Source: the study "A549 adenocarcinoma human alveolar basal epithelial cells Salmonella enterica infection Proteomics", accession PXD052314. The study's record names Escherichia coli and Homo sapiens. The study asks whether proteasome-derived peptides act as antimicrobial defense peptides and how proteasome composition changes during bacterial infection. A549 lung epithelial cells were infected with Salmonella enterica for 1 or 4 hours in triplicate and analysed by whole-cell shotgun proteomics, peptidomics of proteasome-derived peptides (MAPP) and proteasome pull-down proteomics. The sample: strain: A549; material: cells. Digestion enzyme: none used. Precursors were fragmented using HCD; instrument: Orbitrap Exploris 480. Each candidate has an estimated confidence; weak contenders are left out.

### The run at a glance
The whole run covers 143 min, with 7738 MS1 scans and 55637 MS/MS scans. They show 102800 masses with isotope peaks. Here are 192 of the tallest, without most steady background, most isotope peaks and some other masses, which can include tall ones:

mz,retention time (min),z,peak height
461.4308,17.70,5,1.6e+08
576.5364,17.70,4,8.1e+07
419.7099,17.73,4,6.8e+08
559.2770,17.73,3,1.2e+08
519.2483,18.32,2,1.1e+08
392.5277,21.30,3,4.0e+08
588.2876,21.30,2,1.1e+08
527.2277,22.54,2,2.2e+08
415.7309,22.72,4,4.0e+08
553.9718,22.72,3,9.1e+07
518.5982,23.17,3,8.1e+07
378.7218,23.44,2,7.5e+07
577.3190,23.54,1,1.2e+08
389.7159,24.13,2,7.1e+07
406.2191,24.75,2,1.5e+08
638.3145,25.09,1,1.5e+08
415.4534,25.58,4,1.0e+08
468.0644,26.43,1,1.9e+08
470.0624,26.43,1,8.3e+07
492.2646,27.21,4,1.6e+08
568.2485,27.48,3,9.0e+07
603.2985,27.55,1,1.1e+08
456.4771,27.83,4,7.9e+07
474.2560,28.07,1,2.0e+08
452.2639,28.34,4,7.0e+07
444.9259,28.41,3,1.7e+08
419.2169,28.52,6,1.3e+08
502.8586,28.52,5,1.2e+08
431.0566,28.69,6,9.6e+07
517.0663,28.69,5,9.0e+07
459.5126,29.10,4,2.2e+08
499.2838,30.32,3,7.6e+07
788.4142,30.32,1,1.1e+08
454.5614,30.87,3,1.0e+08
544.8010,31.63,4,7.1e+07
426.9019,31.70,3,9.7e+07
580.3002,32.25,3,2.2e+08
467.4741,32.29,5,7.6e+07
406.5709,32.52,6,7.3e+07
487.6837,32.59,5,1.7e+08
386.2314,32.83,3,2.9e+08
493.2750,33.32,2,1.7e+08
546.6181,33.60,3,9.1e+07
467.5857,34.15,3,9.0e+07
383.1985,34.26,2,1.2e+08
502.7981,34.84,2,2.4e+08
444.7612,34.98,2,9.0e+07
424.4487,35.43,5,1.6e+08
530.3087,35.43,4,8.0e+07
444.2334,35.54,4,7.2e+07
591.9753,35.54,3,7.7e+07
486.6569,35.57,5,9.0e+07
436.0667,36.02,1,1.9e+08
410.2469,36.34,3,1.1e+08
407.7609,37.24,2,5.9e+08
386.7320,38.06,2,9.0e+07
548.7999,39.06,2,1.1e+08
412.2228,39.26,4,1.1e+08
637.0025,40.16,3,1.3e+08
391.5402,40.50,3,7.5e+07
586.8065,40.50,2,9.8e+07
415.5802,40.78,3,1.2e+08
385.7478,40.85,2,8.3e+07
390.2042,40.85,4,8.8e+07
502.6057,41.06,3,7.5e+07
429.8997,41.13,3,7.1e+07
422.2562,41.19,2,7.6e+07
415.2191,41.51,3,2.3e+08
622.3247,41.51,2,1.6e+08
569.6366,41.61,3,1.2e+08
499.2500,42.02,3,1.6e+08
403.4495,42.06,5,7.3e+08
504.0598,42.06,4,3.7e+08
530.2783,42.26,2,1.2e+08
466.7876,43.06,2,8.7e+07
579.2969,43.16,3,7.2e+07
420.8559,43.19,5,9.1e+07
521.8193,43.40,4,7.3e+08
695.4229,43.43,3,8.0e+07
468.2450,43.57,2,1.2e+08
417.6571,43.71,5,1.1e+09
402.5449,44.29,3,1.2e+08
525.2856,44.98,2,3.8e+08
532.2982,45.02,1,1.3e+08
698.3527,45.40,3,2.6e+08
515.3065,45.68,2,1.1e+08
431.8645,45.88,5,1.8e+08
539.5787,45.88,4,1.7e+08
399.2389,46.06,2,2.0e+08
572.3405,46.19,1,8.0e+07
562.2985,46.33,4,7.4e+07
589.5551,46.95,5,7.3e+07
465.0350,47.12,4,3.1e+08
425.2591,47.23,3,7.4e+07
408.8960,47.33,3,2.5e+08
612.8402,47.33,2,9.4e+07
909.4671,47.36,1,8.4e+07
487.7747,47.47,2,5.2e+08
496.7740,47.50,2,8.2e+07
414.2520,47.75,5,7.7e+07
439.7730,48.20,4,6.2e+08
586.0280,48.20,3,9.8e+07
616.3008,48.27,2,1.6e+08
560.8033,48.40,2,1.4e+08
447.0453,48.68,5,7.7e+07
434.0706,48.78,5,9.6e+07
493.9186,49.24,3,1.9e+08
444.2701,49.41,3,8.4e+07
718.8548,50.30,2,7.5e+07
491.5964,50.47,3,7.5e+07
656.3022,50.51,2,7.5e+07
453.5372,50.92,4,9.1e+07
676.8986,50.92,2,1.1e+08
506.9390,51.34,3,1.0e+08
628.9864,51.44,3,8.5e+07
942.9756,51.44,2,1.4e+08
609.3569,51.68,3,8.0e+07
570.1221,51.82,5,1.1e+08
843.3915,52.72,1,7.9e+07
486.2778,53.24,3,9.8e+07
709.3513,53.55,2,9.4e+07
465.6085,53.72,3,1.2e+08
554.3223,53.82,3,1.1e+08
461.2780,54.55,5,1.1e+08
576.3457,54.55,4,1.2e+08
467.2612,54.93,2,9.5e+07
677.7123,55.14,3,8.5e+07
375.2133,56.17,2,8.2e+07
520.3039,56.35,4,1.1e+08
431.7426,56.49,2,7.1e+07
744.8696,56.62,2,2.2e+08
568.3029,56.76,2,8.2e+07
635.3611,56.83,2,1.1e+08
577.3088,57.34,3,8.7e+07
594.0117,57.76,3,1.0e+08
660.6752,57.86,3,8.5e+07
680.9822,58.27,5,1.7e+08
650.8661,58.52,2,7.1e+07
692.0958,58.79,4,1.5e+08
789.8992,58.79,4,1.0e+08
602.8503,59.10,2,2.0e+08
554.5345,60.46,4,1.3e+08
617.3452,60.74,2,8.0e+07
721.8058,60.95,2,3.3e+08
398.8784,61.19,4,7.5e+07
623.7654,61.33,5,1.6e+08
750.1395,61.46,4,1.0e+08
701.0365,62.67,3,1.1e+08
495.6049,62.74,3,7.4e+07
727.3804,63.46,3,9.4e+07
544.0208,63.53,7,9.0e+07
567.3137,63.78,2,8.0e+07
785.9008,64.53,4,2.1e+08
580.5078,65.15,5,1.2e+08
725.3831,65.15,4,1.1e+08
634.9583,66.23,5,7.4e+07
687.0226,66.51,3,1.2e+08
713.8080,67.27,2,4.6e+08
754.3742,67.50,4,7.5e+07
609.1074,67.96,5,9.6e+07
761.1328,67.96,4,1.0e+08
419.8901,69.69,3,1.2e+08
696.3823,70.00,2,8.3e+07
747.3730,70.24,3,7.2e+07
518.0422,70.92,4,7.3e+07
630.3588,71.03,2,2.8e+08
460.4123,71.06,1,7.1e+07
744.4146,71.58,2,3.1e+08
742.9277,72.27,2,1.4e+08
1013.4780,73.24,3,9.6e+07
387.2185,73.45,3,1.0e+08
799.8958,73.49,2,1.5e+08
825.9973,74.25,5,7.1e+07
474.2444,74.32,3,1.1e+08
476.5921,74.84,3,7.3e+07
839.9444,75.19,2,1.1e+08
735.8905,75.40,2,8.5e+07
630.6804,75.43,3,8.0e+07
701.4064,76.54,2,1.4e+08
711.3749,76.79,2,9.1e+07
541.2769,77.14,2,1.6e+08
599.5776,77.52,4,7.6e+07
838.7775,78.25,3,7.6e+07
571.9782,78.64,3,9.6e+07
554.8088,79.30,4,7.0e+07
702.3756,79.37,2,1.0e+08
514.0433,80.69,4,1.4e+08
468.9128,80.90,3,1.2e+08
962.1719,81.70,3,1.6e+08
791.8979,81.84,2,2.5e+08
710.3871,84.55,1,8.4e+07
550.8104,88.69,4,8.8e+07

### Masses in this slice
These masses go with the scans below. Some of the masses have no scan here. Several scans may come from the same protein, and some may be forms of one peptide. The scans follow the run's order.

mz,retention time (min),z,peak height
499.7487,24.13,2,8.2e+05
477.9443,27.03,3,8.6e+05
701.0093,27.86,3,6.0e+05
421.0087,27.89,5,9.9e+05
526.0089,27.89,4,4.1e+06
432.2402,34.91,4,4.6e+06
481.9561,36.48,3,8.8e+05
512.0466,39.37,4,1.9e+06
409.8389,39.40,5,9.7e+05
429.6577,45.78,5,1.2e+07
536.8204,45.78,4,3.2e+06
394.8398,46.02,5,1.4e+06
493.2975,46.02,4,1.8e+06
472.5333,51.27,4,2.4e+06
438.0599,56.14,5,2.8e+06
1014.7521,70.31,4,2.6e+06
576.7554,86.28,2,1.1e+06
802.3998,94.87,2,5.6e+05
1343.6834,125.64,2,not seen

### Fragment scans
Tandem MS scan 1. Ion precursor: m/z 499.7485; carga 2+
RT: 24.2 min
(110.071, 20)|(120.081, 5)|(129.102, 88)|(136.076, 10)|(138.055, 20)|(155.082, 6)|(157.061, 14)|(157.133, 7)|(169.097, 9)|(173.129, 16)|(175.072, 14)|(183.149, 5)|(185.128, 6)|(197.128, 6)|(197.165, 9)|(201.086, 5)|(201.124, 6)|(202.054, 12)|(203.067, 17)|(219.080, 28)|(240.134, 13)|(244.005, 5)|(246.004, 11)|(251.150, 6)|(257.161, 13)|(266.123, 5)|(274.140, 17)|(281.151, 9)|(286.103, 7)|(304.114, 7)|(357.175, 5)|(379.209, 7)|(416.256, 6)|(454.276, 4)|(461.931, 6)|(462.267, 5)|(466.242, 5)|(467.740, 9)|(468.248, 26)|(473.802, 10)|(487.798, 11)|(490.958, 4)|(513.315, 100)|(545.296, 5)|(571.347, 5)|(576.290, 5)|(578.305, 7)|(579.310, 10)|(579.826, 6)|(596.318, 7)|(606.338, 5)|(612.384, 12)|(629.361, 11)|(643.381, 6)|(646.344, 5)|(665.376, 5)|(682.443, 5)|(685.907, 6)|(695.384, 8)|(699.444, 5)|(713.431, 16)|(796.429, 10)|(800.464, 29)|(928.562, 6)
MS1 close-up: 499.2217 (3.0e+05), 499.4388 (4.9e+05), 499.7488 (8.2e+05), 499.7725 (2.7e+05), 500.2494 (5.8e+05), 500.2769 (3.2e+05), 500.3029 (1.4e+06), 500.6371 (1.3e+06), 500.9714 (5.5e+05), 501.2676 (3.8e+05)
Leading candidate: SDTVQHLQA (0.99)
Fragment matches: 596.318 = y5+, 695.384 = y6+, 796.429 = y7+, 203.067 = b2+, 304.114 = b3+, 201.086 = y2-NH3+, 286.103 = b3-H2O+, 175.072 = a2+, 110.071 = immonium H
Probably co-isolated: KIVTEKSTVPVRAA, charge 3, m/z 500.30; its peaks: 513.315 = y5+, 571.347 = b5+, 612.384 = y6+, 699.444 = b6+, 713.431 = y7+, 800.464 = y8+, 928.562 = y9+

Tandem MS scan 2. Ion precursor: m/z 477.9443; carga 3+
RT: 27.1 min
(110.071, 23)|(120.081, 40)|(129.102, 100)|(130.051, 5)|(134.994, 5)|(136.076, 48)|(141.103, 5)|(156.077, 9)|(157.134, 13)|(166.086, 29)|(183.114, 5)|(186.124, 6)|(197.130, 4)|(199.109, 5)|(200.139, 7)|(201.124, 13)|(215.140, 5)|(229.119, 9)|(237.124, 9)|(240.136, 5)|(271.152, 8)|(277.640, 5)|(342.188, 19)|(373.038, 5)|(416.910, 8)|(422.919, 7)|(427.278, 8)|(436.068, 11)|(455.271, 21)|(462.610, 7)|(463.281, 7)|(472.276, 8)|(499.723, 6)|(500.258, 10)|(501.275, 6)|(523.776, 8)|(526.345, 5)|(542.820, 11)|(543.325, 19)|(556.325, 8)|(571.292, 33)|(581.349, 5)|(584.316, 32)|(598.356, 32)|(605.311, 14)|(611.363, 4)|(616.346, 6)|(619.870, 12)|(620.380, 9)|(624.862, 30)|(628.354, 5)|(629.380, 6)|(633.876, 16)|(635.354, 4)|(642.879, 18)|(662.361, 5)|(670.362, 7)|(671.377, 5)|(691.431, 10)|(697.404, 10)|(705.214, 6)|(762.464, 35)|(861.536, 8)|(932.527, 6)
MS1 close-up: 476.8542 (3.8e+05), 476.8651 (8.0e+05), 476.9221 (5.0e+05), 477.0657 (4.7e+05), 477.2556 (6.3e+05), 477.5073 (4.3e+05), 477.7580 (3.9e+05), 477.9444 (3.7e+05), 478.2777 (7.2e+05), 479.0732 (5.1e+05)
Leading candidate: GRTGQAVAVRAKAF (0.99)
Fragment matches: 166.086 = y1+, 237.124 = y2+, 183.114 = y3++, 691.431 = y6+, 762.464 = y7+, 861.536 = y8+, 500.258 = b5+, 571.292 = b6+, 670.362 = b7+, 598.356 = b12++, 633.876 = b13++, 277.640 = b6-NH3++, 624.862 = b13-H2O++, 472.276 = p-NH3+++, 427.278 = internal RAKA, 120.081 = immonium F

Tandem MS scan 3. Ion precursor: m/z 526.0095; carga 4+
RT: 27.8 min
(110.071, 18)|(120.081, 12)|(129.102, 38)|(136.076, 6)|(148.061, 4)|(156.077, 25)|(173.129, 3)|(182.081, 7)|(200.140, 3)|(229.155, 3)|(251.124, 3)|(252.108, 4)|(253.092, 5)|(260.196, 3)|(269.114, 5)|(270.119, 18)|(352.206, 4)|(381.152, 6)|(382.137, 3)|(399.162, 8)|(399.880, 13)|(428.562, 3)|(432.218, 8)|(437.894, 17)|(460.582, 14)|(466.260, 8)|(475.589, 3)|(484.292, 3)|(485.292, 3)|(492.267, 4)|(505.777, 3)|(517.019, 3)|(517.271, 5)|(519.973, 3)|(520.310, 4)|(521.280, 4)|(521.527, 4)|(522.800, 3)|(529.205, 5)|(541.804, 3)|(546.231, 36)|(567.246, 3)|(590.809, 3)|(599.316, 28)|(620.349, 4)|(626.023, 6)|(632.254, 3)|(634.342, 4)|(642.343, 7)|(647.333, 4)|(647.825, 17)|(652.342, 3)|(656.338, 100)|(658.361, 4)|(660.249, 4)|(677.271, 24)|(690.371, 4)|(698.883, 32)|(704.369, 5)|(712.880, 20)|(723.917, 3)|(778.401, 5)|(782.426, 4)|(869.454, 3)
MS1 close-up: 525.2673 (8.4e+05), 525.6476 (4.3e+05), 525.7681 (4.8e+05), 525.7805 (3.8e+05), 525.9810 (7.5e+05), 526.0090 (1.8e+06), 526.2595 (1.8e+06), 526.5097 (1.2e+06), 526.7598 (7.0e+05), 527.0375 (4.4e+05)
Leading candidate: NRQKYRHVDNIMFENH (0.99)
Fragment matches: 156.077 = y1+, 270.119 = y2+, 399.162 = y3+, 546.231 = y4+, 677.271 = y5+, 690.371 = b5+, 492.267 = b7++, 541.804 = b8++, 599.316 = b9++, 399.880 = b9+++, 656.338 = b10++, 437.894 = b10+++, 712.880 = b11++, 475.589 = b11+++, 778.401 = b12++, 252.108 = y2-H2O+, 253.092 = y2-NH3+, 381.152 = y3-H2O+, 382.137 = y3-NH3+, 529.205 = y4-NH3+, 660.249 = y5-NH3+, 647.333 = b10-H2O++, 647.825 = b10-NH3++, 704.369 = b11-NH3++, 110.071 = immonium H, 120.081 = immonium F, 136.076 = immonium Y

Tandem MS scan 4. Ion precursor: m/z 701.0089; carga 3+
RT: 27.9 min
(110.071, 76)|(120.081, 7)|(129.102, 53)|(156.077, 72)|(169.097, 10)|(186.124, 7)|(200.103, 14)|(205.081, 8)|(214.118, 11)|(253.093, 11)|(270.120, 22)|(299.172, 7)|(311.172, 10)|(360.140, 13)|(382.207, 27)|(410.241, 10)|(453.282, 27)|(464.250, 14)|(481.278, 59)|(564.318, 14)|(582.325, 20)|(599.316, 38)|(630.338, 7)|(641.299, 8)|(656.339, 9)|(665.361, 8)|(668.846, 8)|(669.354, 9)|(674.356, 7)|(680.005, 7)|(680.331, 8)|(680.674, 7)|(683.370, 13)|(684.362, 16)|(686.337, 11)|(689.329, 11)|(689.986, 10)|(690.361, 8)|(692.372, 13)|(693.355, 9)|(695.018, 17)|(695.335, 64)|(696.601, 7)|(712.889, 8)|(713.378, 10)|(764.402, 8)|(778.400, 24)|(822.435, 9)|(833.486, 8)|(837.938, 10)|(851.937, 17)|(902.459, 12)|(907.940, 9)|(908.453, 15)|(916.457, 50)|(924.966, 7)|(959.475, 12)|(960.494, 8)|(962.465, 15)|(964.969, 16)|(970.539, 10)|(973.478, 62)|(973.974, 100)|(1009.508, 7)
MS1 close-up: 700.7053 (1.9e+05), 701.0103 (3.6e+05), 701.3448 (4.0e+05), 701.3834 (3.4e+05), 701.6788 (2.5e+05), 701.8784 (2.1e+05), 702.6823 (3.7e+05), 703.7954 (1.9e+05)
The same neutral mass as scan 3, in a different charge state and at about the same time. Shared peaks include that scan's b9++, b10++, b12++, y1+ and y2+.
Leading candidate: NRQKYRHVDNIMFENH (0.99)
Fragment matches: 156.077 = y1+, 270.120 = y2+, 599.316 = b9++, 656.339 = b10++, 778.400 = b12++, 851.937 = b13++, 916.457 = b14++, 973.478 = b15++, 253.093 = y2-NH3+, 907.940 = b14-NH3++, 964.969 = b15-NH3++, 695.335 = p-NH3+++, 110.071 = immonium H, 120.081 = immonium F, 973.974 = b15++ isotope

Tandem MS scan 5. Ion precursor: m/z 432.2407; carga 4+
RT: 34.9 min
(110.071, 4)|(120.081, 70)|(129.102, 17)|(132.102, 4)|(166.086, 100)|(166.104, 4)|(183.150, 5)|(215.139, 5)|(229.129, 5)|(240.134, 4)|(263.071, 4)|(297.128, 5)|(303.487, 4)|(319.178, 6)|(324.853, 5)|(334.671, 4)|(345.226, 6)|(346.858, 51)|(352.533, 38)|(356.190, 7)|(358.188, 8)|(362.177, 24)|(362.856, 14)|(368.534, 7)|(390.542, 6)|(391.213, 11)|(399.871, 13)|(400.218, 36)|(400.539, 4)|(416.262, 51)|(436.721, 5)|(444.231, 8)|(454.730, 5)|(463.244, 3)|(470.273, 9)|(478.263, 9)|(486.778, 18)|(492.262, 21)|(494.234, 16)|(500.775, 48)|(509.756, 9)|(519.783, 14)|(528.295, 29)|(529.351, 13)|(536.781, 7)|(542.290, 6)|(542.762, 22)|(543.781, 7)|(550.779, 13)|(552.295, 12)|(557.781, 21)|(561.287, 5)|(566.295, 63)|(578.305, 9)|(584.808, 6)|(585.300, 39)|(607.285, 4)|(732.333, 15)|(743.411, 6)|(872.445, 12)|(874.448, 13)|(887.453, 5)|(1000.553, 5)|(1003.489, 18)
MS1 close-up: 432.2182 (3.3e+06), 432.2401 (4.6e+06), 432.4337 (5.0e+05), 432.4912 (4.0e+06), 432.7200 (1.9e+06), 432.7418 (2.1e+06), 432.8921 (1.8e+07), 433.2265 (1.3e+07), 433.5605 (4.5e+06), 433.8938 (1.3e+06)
Leading candidate: GRYTEHKDIPLGIRA (0.90)
Fragment matches: 416.262 = y4+, 529.351 = y5+, 607.285 = b5+, 872.445 = b7+, 436.721 = b7++, 494.234 = b8++, 550.779 = b9++, 399.871 = b10+++, 229.129 = y2-NH3+, 110.071 = immonium H

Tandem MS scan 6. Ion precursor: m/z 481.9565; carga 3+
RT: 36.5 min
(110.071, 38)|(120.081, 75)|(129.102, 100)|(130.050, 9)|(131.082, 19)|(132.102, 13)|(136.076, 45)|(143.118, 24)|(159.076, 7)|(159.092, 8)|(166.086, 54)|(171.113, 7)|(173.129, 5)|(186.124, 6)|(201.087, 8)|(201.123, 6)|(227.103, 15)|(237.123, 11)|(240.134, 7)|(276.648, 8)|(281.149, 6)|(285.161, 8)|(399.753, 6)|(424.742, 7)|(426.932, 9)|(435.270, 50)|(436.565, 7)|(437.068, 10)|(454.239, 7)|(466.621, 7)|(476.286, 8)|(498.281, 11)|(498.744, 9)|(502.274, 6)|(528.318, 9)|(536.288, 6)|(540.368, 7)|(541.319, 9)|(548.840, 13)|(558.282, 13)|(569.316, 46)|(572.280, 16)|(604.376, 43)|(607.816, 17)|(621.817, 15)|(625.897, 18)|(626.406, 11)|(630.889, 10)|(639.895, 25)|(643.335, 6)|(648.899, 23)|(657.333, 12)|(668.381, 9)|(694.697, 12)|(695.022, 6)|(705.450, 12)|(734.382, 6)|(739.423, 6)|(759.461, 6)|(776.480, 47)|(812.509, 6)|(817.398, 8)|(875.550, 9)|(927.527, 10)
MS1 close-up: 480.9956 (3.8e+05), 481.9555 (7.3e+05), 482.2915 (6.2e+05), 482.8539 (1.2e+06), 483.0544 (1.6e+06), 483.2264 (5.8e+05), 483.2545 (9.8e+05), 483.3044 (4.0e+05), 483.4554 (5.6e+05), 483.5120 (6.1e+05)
Leading candidate: GRVGQAVALRAKAF (0.90)
Fragment matches: 166.086 = y1+, 237.123 = y2+, 705.450 = y6+, 776.480 = y7+, 875.550 = y8+, 498.281 = b5+, 569.316 = b6+, 285.161 = b6++, 668.381 = b7+, 739.423 = b8+, 604.376 = b12++, 639.895 = b13++, 759.461 = y7-NH3+, 276.648 = b6-NH3++, 630.889 = b13-H2O++, 541.319 = a6+, 476.286 = p-NH3+++, 120.081 = immonium F

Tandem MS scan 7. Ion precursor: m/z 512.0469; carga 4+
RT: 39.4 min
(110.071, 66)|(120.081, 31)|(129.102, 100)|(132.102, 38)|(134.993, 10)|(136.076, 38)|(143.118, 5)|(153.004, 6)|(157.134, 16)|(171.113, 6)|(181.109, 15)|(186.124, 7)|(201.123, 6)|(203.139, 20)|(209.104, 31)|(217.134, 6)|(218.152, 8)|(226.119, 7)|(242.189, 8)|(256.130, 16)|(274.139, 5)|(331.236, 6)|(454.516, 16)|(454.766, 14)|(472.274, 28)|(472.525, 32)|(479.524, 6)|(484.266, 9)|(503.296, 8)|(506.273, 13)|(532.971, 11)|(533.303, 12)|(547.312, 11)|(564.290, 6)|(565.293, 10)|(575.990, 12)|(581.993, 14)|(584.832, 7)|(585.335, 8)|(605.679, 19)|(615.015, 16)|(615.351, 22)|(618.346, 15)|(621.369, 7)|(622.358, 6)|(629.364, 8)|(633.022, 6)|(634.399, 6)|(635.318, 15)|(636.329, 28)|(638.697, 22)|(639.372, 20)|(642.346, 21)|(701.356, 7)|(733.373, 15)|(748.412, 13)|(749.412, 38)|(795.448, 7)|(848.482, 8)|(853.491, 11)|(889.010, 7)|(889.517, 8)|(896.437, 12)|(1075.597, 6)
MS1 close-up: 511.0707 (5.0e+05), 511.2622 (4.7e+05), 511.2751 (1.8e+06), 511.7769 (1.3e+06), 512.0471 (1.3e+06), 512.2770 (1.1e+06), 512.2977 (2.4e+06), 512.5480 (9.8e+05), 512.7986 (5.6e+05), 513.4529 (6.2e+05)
Leading candidate: HAYIRKLTGGADKGKFVAL (0.99)
Fragment matches: 132.102 = y1+, 203.139 = y2+, 634.399 = y6+, 503.296 = y10++, 209.104 = b2+, 584.832 = b11++, 642.346 = b12++, 532.971 = b15+++, 581.993 = b16+++, 615.015 = b17+++, 638.697 = b18+++, 181.109 = a2+, 110.071 = immonium H, 120.081 = immonium F, 136.076 = immonium Y, 533.303 = b15+++ isotope, 585.335 = b11++ isotope, 615.351 = b17+++ isotope

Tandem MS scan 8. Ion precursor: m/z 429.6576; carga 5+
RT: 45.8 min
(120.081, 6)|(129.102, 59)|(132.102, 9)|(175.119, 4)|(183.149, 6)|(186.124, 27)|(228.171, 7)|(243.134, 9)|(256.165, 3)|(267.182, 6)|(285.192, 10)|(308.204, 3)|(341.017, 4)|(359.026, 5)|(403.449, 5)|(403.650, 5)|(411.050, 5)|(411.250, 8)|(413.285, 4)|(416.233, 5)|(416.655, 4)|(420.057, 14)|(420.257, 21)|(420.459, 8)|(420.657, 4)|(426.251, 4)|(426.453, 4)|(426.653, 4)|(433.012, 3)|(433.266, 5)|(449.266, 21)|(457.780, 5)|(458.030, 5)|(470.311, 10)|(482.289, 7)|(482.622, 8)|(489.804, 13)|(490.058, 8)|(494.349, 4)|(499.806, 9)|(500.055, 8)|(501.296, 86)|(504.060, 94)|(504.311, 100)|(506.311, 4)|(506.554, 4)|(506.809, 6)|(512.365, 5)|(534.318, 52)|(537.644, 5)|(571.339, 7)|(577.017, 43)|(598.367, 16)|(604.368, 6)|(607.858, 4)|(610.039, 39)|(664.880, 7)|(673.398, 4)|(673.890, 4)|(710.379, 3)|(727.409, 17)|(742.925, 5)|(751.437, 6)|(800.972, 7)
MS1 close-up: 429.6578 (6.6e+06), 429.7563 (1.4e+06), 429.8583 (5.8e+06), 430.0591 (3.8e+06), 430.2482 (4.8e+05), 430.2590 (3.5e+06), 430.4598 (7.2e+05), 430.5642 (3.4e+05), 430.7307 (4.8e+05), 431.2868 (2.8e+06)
Leading candidate: MGKVKVGVNGFGRIGRLVTR (0.90)
Fragment matches: 175.119 = y1+, 411.250 = y11+++, 673.398 = y12++, 449.266 = y12+++, 482.289 = y13+++, 751.437 = y14++, 501.296 = y14+++, 800.972 = y15++, 534.318 = y15+++, 577.017 = y16+++, 610.039 = y17+++, 403.449 = y19^5, 416.233 = b4+, 470.311 = y4-H2O+, 607.858 = y11-NH3++, 664.880 = y12-NH3++, 742.925 = y14-NH3++, 426.251 = p-NH3^5, 256.165 = internal VGV, 285.192 = internal GKV, 413.285 = internal GKVK, 120.081 = immonium F, 403.650 = y19^5 isotope, 426.453 = p-NH3^5 isotope, 426.653 = p-NH3^5 2nd isotope, 482.622 = y13+++ isotope

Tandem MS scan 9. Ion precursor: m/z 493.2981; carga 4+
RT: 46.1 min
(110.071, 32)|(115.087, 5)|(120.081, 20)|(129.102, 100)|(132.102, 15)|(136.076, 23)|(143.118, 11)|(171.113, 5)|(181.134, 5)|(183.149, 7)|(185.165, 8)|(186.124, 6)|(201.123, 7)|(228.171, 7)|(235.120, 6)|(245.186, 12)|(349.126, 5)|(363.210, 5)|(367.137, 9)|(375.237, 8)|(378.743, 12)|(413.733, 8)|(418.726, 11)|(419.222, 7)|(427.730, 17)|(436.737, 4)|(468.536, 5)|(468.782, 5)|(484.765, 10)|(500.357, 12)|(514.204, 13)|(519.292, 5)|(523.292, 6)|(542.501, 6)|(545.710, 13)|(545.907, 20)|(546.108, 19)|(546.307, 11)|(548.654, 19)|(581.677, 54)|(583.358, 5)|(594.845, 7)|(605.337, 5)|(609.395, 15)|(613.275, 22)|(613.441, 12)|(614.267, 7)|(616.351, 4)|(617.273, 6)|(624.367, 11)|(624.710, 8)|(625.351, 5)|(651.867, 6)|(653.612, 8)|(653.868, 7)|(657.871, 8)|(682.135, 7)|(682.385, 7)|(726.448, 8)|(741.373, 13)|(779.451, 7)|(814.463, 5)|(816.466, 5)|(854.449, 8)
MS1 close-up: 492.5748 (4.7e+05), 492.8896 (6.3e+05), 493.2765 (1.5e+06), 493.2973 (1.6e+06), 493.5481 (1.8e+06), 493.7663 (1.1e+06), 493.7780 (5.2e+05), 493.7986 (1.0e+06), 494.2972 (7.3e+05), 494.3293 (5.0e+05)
Leading candidate: AGYKVPHPLEHKIIIRV (0.90)
Fragment matches: 500.357 = y4+, 613.441 = y5+, 609.395 = y10++, 726.448 = y12++, 519.292 = b5+, 616.351 = b6+, 110.071 = immonium H, 136.076 = immonium Y

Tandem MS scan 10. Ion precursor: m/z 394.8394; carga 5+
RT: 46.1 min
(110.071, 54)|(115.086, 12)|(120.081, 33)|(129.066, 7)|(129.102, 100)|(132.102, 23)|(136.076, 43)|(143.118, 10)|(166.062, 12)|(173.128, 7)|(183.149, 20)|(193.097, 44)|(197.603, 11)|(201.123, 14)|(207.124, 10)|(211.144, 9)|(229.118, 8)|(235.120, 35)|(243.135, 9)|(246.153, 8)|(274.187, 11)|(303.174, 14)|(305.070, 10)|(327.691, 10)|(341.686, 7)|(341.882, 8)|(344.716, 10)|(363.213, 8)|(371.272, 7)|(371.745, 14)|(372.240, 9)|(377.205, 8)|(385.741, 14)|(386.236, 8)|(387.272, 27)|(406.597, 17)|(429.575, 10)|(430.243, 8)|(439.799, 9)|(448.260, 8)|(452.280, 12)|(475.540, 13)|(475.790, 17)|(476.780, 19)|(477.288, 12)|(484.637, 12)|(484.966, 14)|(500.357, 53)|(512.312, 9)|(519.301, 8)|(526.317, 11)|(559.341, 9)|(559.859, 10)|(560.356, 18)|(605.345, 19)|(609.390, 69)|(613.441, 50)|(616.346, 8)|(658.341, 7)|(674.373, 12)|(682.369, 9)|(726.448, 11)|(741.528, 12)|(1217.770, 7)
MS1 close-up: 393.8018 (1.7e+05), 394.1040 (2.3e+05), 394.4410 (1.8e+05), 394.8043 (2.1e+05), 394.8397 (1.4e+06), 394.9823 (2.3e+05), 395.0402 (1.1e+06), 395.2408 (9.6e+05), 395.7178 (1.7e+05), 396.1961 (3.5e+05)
The same neutral mass as scan 9, in a different charge state and at about the same time. The peaks in common include that scan's b5+, b6+, y4+, y5+, y10++ and y12++.
Leading candidate: AGYKVPHPLEHKIIIRV (0.99)
Fragment matches: 274.187 = y2+, 387.272 = y3+, 500.357 = y4+, 613.441 = y5+, 741.528 = y6+, 371.272 = y6++, 439.799 = y7++, 1217.770 = y10+, 609.390 = y10++, 406.597 = y10+++, 452.280 = y11+++, 726.448 = y12++, 484.637 = y12+++, 560.356 = y14+++, 129.066 = b2+, 519.301 = b5+, 616.346 = b6+, 377.205 = b7++, 448.260 = internal GYKV, 605.345 = internal PLEHK, 110.071 = immonium H, 136.076 = immonium Y

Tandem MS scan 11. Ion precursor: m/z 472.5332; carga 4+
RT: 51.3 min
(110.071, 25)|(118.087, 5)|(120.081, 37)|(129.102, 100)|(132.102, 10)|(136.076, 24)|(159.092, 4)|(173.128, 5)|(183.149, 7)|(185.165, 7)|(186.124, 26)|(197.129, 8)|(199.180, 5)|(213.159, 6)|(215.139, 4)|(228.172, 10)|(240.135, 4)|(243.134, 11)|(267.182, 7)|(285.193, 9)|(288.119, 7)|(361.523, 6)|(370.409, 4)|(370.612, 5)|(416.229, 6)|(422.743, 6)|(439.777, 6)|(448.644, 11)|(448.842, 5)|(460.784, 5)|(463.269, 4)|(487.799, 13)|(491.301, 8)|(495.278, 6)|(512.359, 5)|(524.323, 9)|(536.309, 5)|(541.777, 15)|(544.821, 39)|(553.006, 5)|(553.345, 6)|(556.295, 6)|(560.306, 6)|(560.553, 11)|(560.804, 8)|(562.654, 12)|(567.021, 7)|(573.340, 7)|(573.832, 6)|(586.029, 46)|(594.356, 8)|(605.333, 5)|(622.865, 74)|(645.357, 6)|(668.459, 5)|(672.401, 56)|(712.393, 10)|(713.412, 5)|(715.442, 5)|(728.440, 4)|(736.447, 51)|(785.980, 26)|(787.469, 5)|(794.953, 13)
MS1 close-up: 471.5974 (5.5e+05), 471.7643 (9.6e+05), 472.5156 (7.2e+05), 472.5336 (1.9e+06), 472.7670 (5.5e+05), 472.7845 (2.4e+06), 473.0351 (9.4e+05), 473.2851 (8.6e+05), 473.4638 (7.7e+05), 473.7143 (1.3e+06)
Relative to scan 8, this peptide measures about 257.15 Da lighter. Recurring here: scan 8's b4+. Moved by the same mass, divided by the ion's charge: that scan's y12++ to 544.821 (y10++ here), y14++ to 622.865 (y12++ here), y15++ to 672.401 (y13++ here), y16+++ to 491.301 (y14+++ here), y17+++ to 524.323 (y15+++ here).
Leading candidate: MGKVKVGVNGFGRIGRLV (0.99)
Fragment matches: 118.087 = y1+, 487.799 = y9++, 544.821 = y10++, 594.356 = y11++, 622.865 = y12++, 672.401 = y13++, 736.447 = y14++, 491.301 = y14+++, 785.980 = y15++, 524.323 = y15+++, 567.021 = y16+++, 586.029 = y17+++, 439.777 = y17++++, 416.229 = b4+, 215.139 = b6+++, 213.159 = y2-H2O+, 536.309 = y10-NH3++, 713.412 = b14-H2O++, 186.124 = internal GK, 228.172 = internal KV, 285.193 = internal GKV, 120.081 = immonium F

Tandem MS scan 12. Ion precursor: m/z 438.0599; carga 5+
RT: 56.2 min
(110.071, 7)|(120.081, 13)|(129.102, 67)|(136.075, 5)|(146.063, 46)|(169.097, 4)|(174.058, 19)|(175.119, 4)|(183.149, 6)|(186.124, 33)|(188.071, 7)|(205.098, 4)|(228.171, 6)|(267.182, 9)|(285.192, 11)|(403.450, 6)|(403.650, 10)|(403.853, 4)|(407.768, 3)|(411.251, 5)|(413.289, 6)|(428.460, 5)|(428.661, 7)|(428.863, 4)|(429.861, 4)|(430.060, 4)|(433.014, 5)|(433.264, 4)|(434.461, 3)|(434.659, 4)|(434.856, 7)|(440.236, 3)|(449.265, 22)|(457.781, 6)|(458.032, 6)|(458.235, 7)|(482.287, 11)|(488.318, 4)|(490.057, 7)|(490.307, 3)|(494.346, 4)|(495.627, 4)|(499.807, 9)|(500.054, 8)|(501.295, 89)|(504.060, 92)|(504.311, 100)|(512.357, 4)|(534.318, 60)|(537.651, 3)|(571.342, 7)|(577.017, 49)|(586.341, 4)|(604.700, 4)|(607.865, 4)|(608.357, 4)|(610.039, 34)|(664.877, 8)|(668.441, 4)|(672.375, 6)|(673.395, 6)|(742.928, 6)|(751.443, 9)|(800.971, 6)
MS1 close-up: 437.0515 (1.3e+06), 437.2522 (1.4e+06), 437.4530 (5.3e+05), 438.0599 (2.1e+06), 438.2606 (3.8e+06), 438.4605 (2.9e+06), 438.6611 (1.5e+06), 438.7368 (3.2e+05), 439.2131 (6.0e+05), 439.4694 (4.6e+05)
Against scan 8, the neutral mass is about 42.01 Da heavier. The peaks in common include that scan's y13+++, y14++, y14+++, y15++, y15+++, y16+++, y17+++ and y19^5.
Leading candidate: (+42.01)-MGKVKVGVNGFGRIGRLVTR (0.99)
Fragment matches: 175.119 = y1+, 488.318 = y4+, 407.768 = y7++, 411.251 = y11+++, 673.395 = y12++, 449.265 = y12+++, 482.287 = y13+++, 751.443 = y14++, 501.295 = y14+++, 800.971 = y15++, 534.318 = y15+++, 577.017 = y16+++, 610.039 = y17+++, 403.450 = y19^5, 174.058 = b1+, 586.341 = b5+, 607.865 = y11-NH3++, 664.877 = y12-NH3++, 742.928 = y14-NH3++, 440.236 = b4-H2O+, 146.063 = a1+, 434.461 = p-H2O^5, 434.659 = p-NH3^5, 186.124 = internal GK, 205.098 = internal GF, 228.171 = internal KV, 285.192 = internal GKV, 413.289 = internal GKVK, 120.081 = immonium F, 403.650 = y19^5 isotope, 403.853 = y19^5 2nd isotope, 434.856 = p-NH3^5 isotope

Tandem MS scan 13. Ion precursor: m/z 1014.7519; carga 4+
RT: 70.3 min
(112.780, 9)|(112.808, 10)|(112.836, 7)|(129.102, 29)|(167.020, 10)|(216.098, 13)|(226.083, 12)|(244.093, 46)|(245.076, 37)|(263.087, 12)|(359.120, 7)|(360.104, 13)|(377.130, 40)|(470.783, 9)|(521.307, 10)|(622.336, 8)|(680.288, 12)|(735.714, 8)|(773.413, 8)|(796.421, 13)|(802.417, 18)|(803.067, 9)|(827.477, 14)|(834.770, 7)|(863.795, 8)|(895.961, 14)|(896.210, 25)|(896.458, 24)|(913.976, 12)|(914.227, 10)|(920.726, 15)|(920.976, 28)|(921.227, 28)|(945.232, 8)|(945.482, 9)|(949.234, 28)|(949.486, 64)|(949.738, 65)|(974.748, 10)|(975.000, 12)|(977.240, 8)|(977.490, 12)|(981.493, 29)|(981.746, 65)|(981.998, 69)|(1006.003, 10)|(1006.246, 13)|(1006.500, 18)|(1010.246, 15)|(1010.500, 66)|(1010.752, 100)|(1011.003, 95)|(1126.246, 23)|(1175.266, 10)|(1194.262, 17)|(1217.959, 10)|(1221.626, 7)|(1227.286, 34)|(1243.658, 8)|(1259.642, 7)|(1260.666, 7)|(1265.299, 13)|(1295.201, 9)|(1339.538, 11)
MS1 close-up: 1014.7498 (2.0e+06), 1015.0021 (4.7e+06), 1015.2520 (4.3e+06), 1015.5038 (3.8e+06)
Leading candidate: not identified

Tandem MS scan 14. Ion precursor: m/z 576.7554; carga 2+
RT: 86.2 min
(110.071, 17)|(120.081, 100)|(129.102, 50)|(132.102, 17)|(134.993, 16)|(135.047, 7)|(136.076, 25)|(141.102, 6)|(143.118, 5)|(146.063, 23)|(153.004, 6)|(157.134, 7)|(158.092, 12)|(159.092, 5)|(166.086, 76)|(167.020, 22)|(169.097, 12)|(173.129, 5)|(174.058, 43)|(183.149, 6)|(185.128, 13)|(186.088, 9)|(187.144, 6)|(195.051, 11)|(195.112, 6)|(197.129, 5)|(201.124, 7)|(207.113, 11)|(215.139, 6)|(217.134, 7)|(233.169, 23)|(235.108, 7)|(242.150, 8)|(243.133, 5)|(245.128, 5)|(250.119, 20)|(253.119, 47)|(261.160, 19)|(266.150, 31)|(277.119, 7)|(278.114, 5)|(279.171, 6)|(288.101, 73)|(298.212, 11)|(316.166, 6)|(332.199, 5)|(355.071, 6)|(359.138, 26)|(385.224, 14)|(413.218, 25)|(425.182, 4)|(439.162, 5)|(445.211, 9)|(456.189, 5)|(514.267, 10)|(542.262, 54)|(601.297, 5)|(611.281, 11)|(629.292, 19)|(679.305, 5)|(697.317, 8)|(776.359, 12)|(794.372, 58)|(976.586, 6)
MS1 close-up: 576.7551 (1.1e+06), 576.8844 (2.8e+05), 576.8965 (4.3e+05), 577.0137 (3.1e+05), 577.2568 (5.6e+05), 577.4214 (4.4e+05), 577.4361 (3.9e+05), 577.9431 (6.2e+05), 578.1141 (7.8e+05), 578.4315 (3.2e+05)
Leading candidate: (+42.01)-MNAPPAFESF (0.99)
Fragment matches: 166.086 = y1+, 253.119 = y2+, 697.317 = y6+, 794.372 = y7+, 174.058 = b1+, 288.101 = b2+, 359.138 = b3+, 456.189 = b4+, 235.108 = y2-H2O+, 679.305 = y6-H2O+, 776.359 = y7-H2O+, 439.162 = b4-NH3+, 146.063 = a1+, 141.102 = internal AP-CO, 158.092 = internal NA-CO, 169.097 = internal AP, 186.088 = internal NA, 195.112 = internal PP, 266.150 = internal APP, 277.119 = internal FE, 316.166 = internal PAF, 413.218 = internal PPAF, 445.211 = internal PAFE, 542.262 = internal PPAFE, 629.292 = internal PPAFES, 120.081 = immonium F

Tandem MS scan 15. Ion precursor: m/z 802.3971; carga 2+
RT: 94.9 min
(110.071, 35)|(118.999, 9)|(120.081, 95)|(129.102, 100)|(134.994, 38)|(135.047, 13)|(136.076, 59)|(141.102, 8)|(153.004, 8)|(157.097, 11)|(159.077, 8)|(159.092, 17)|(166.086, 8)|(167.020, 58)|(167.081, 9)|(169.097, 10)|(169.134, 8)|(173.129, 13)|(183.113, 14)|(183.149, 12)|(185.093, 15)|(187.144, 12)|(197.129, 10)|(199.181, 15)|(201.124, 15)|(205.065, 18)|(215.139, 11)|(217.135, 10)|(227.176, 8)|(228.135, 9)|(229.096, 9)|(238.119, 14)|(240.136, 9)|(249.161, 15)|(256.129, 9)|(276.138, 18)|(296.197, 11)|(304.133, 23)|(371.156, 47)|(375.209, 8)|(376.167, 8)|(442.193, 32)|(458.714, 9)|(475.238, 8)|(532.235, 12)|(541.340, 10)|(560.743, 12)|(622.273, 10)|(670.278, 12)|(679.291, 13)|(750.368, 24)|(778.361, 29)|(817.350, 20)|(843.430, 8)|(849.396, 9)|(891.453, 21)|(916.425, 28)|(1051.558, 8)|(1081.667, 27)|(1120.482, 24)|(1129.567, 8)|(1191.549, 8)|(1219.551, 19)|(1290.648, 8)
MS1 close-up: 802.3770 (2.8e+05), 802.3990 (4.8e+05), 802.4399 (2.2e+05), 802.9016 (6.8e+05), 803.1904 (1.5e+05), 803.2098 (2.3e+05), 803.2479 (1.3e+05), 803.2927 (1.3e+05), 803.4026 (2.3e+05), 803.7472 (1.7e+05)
Leading candidate: none found

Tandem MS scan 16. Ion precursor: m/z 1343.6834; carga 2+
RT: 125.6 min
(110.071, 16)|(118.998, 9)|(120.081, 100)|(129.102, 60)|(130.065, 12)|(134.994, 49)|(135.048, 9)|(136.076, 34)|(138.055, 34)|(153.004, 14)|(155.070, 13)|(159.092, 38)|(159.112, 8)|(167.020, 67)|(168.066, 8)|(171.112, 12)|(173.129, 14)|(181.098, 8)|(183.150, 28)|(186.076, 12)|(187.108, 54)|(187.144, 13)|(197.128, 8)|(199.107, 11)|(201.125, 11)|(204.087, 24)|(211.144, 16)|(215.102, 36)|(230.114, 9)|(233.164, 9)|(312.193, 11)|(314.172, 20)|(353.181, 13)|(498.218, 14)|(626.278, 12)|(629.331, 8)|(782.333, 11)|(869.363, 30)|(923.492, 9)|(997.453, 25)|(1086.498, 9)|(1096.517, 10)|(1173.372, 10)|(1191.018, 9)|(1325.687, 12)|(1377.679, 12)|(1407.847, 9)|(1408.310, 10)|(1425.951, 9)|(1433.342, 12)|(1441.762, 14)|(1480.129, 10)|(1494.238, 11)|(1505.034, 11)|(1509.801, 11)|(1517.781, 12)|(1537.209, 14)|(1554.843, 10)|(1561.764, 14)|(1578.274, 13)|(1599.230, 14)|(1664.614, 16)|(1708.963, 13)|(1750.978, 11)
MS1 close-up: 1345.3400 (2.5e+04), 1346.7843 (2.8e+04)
Leading candidate: unidentified

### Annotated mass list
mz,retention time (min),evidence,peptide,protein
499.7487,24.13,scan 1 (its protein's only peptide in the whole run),SDTVQHLQA,STAT6 (rests on one peptide)
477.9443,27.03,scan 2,GRTGQAVAVRAKAF,CTBP2
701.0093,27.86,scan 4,NRQKYRHVDNIMFENH,NPLOC4
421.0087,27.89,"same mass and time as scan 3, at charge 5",NRQKYRHVDNIMFENH,NPLOC4
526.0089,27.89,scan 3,NRQKYRHVDNIMFENH,NPLOC4
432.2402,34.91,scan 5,GRYTEHKDIPLGIRA,NPLOC4
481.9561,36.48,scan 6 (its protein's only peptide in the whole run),GRVGQAVALRAKAF,CTBP1 (rests on one peptide)
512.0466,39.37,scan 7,HAYIRKLTGGADKGKFVAL,NPLOC4
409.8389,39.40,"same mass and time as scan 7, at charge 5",HAYIRKLTGGADKGKFVAL,NPLOC4
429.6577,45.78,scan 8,MGKVKVGVNGFGRIGRLVTR,GAPDH
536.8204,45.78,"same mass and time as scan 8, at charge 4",MGKVKVGVNGFGRIGRLVTR,GAPDH
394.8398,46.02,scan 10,AGYKVPHPLEHKIIIRV,POLR2J3 (or a close relative)
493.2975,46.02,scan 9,AGYKVPHPLEHKIIIRV,POLR2J3 (or a close relative)
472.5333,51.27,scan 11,MGKVKVGVNGFGRIGRLV,GAPDH
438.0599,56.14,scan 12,(+42.01)-MGKVKVGVNGFGRIGRLVTR,GAPDH
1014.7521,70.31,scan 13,unknown,-
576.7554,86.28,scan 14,(+42.01)-MNAPPAFESF,POLR2J3 (or a close relative)
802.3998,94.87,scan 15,unknown,-
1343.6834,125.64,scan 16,unknown,-

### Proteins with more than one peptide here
- Scans 3, 4, 5 and 7: 3 peptides of Nuclear protein localization protein 4 homolog (NPLOC4, Q8TAT6). These scans cover residues 165-183, 216-231 and 254-268 of its 608 residues.
- Scans 8, 11 and 12: 2 peptides of Glyceraldehyde-3-phosphate dehydrogenase (GAPDH, P04406). These scans cover residues 1-20 of its 335 residues.
- Scans 9, 10 and 14: 2 peptides of DNA-directed RNA polymerase II subunit RPB11-b2 (POLR2J3, Q9H1A7). These scans cover residues 1-10 and 58-74 of its 115 residues. Each could also come from a close relative.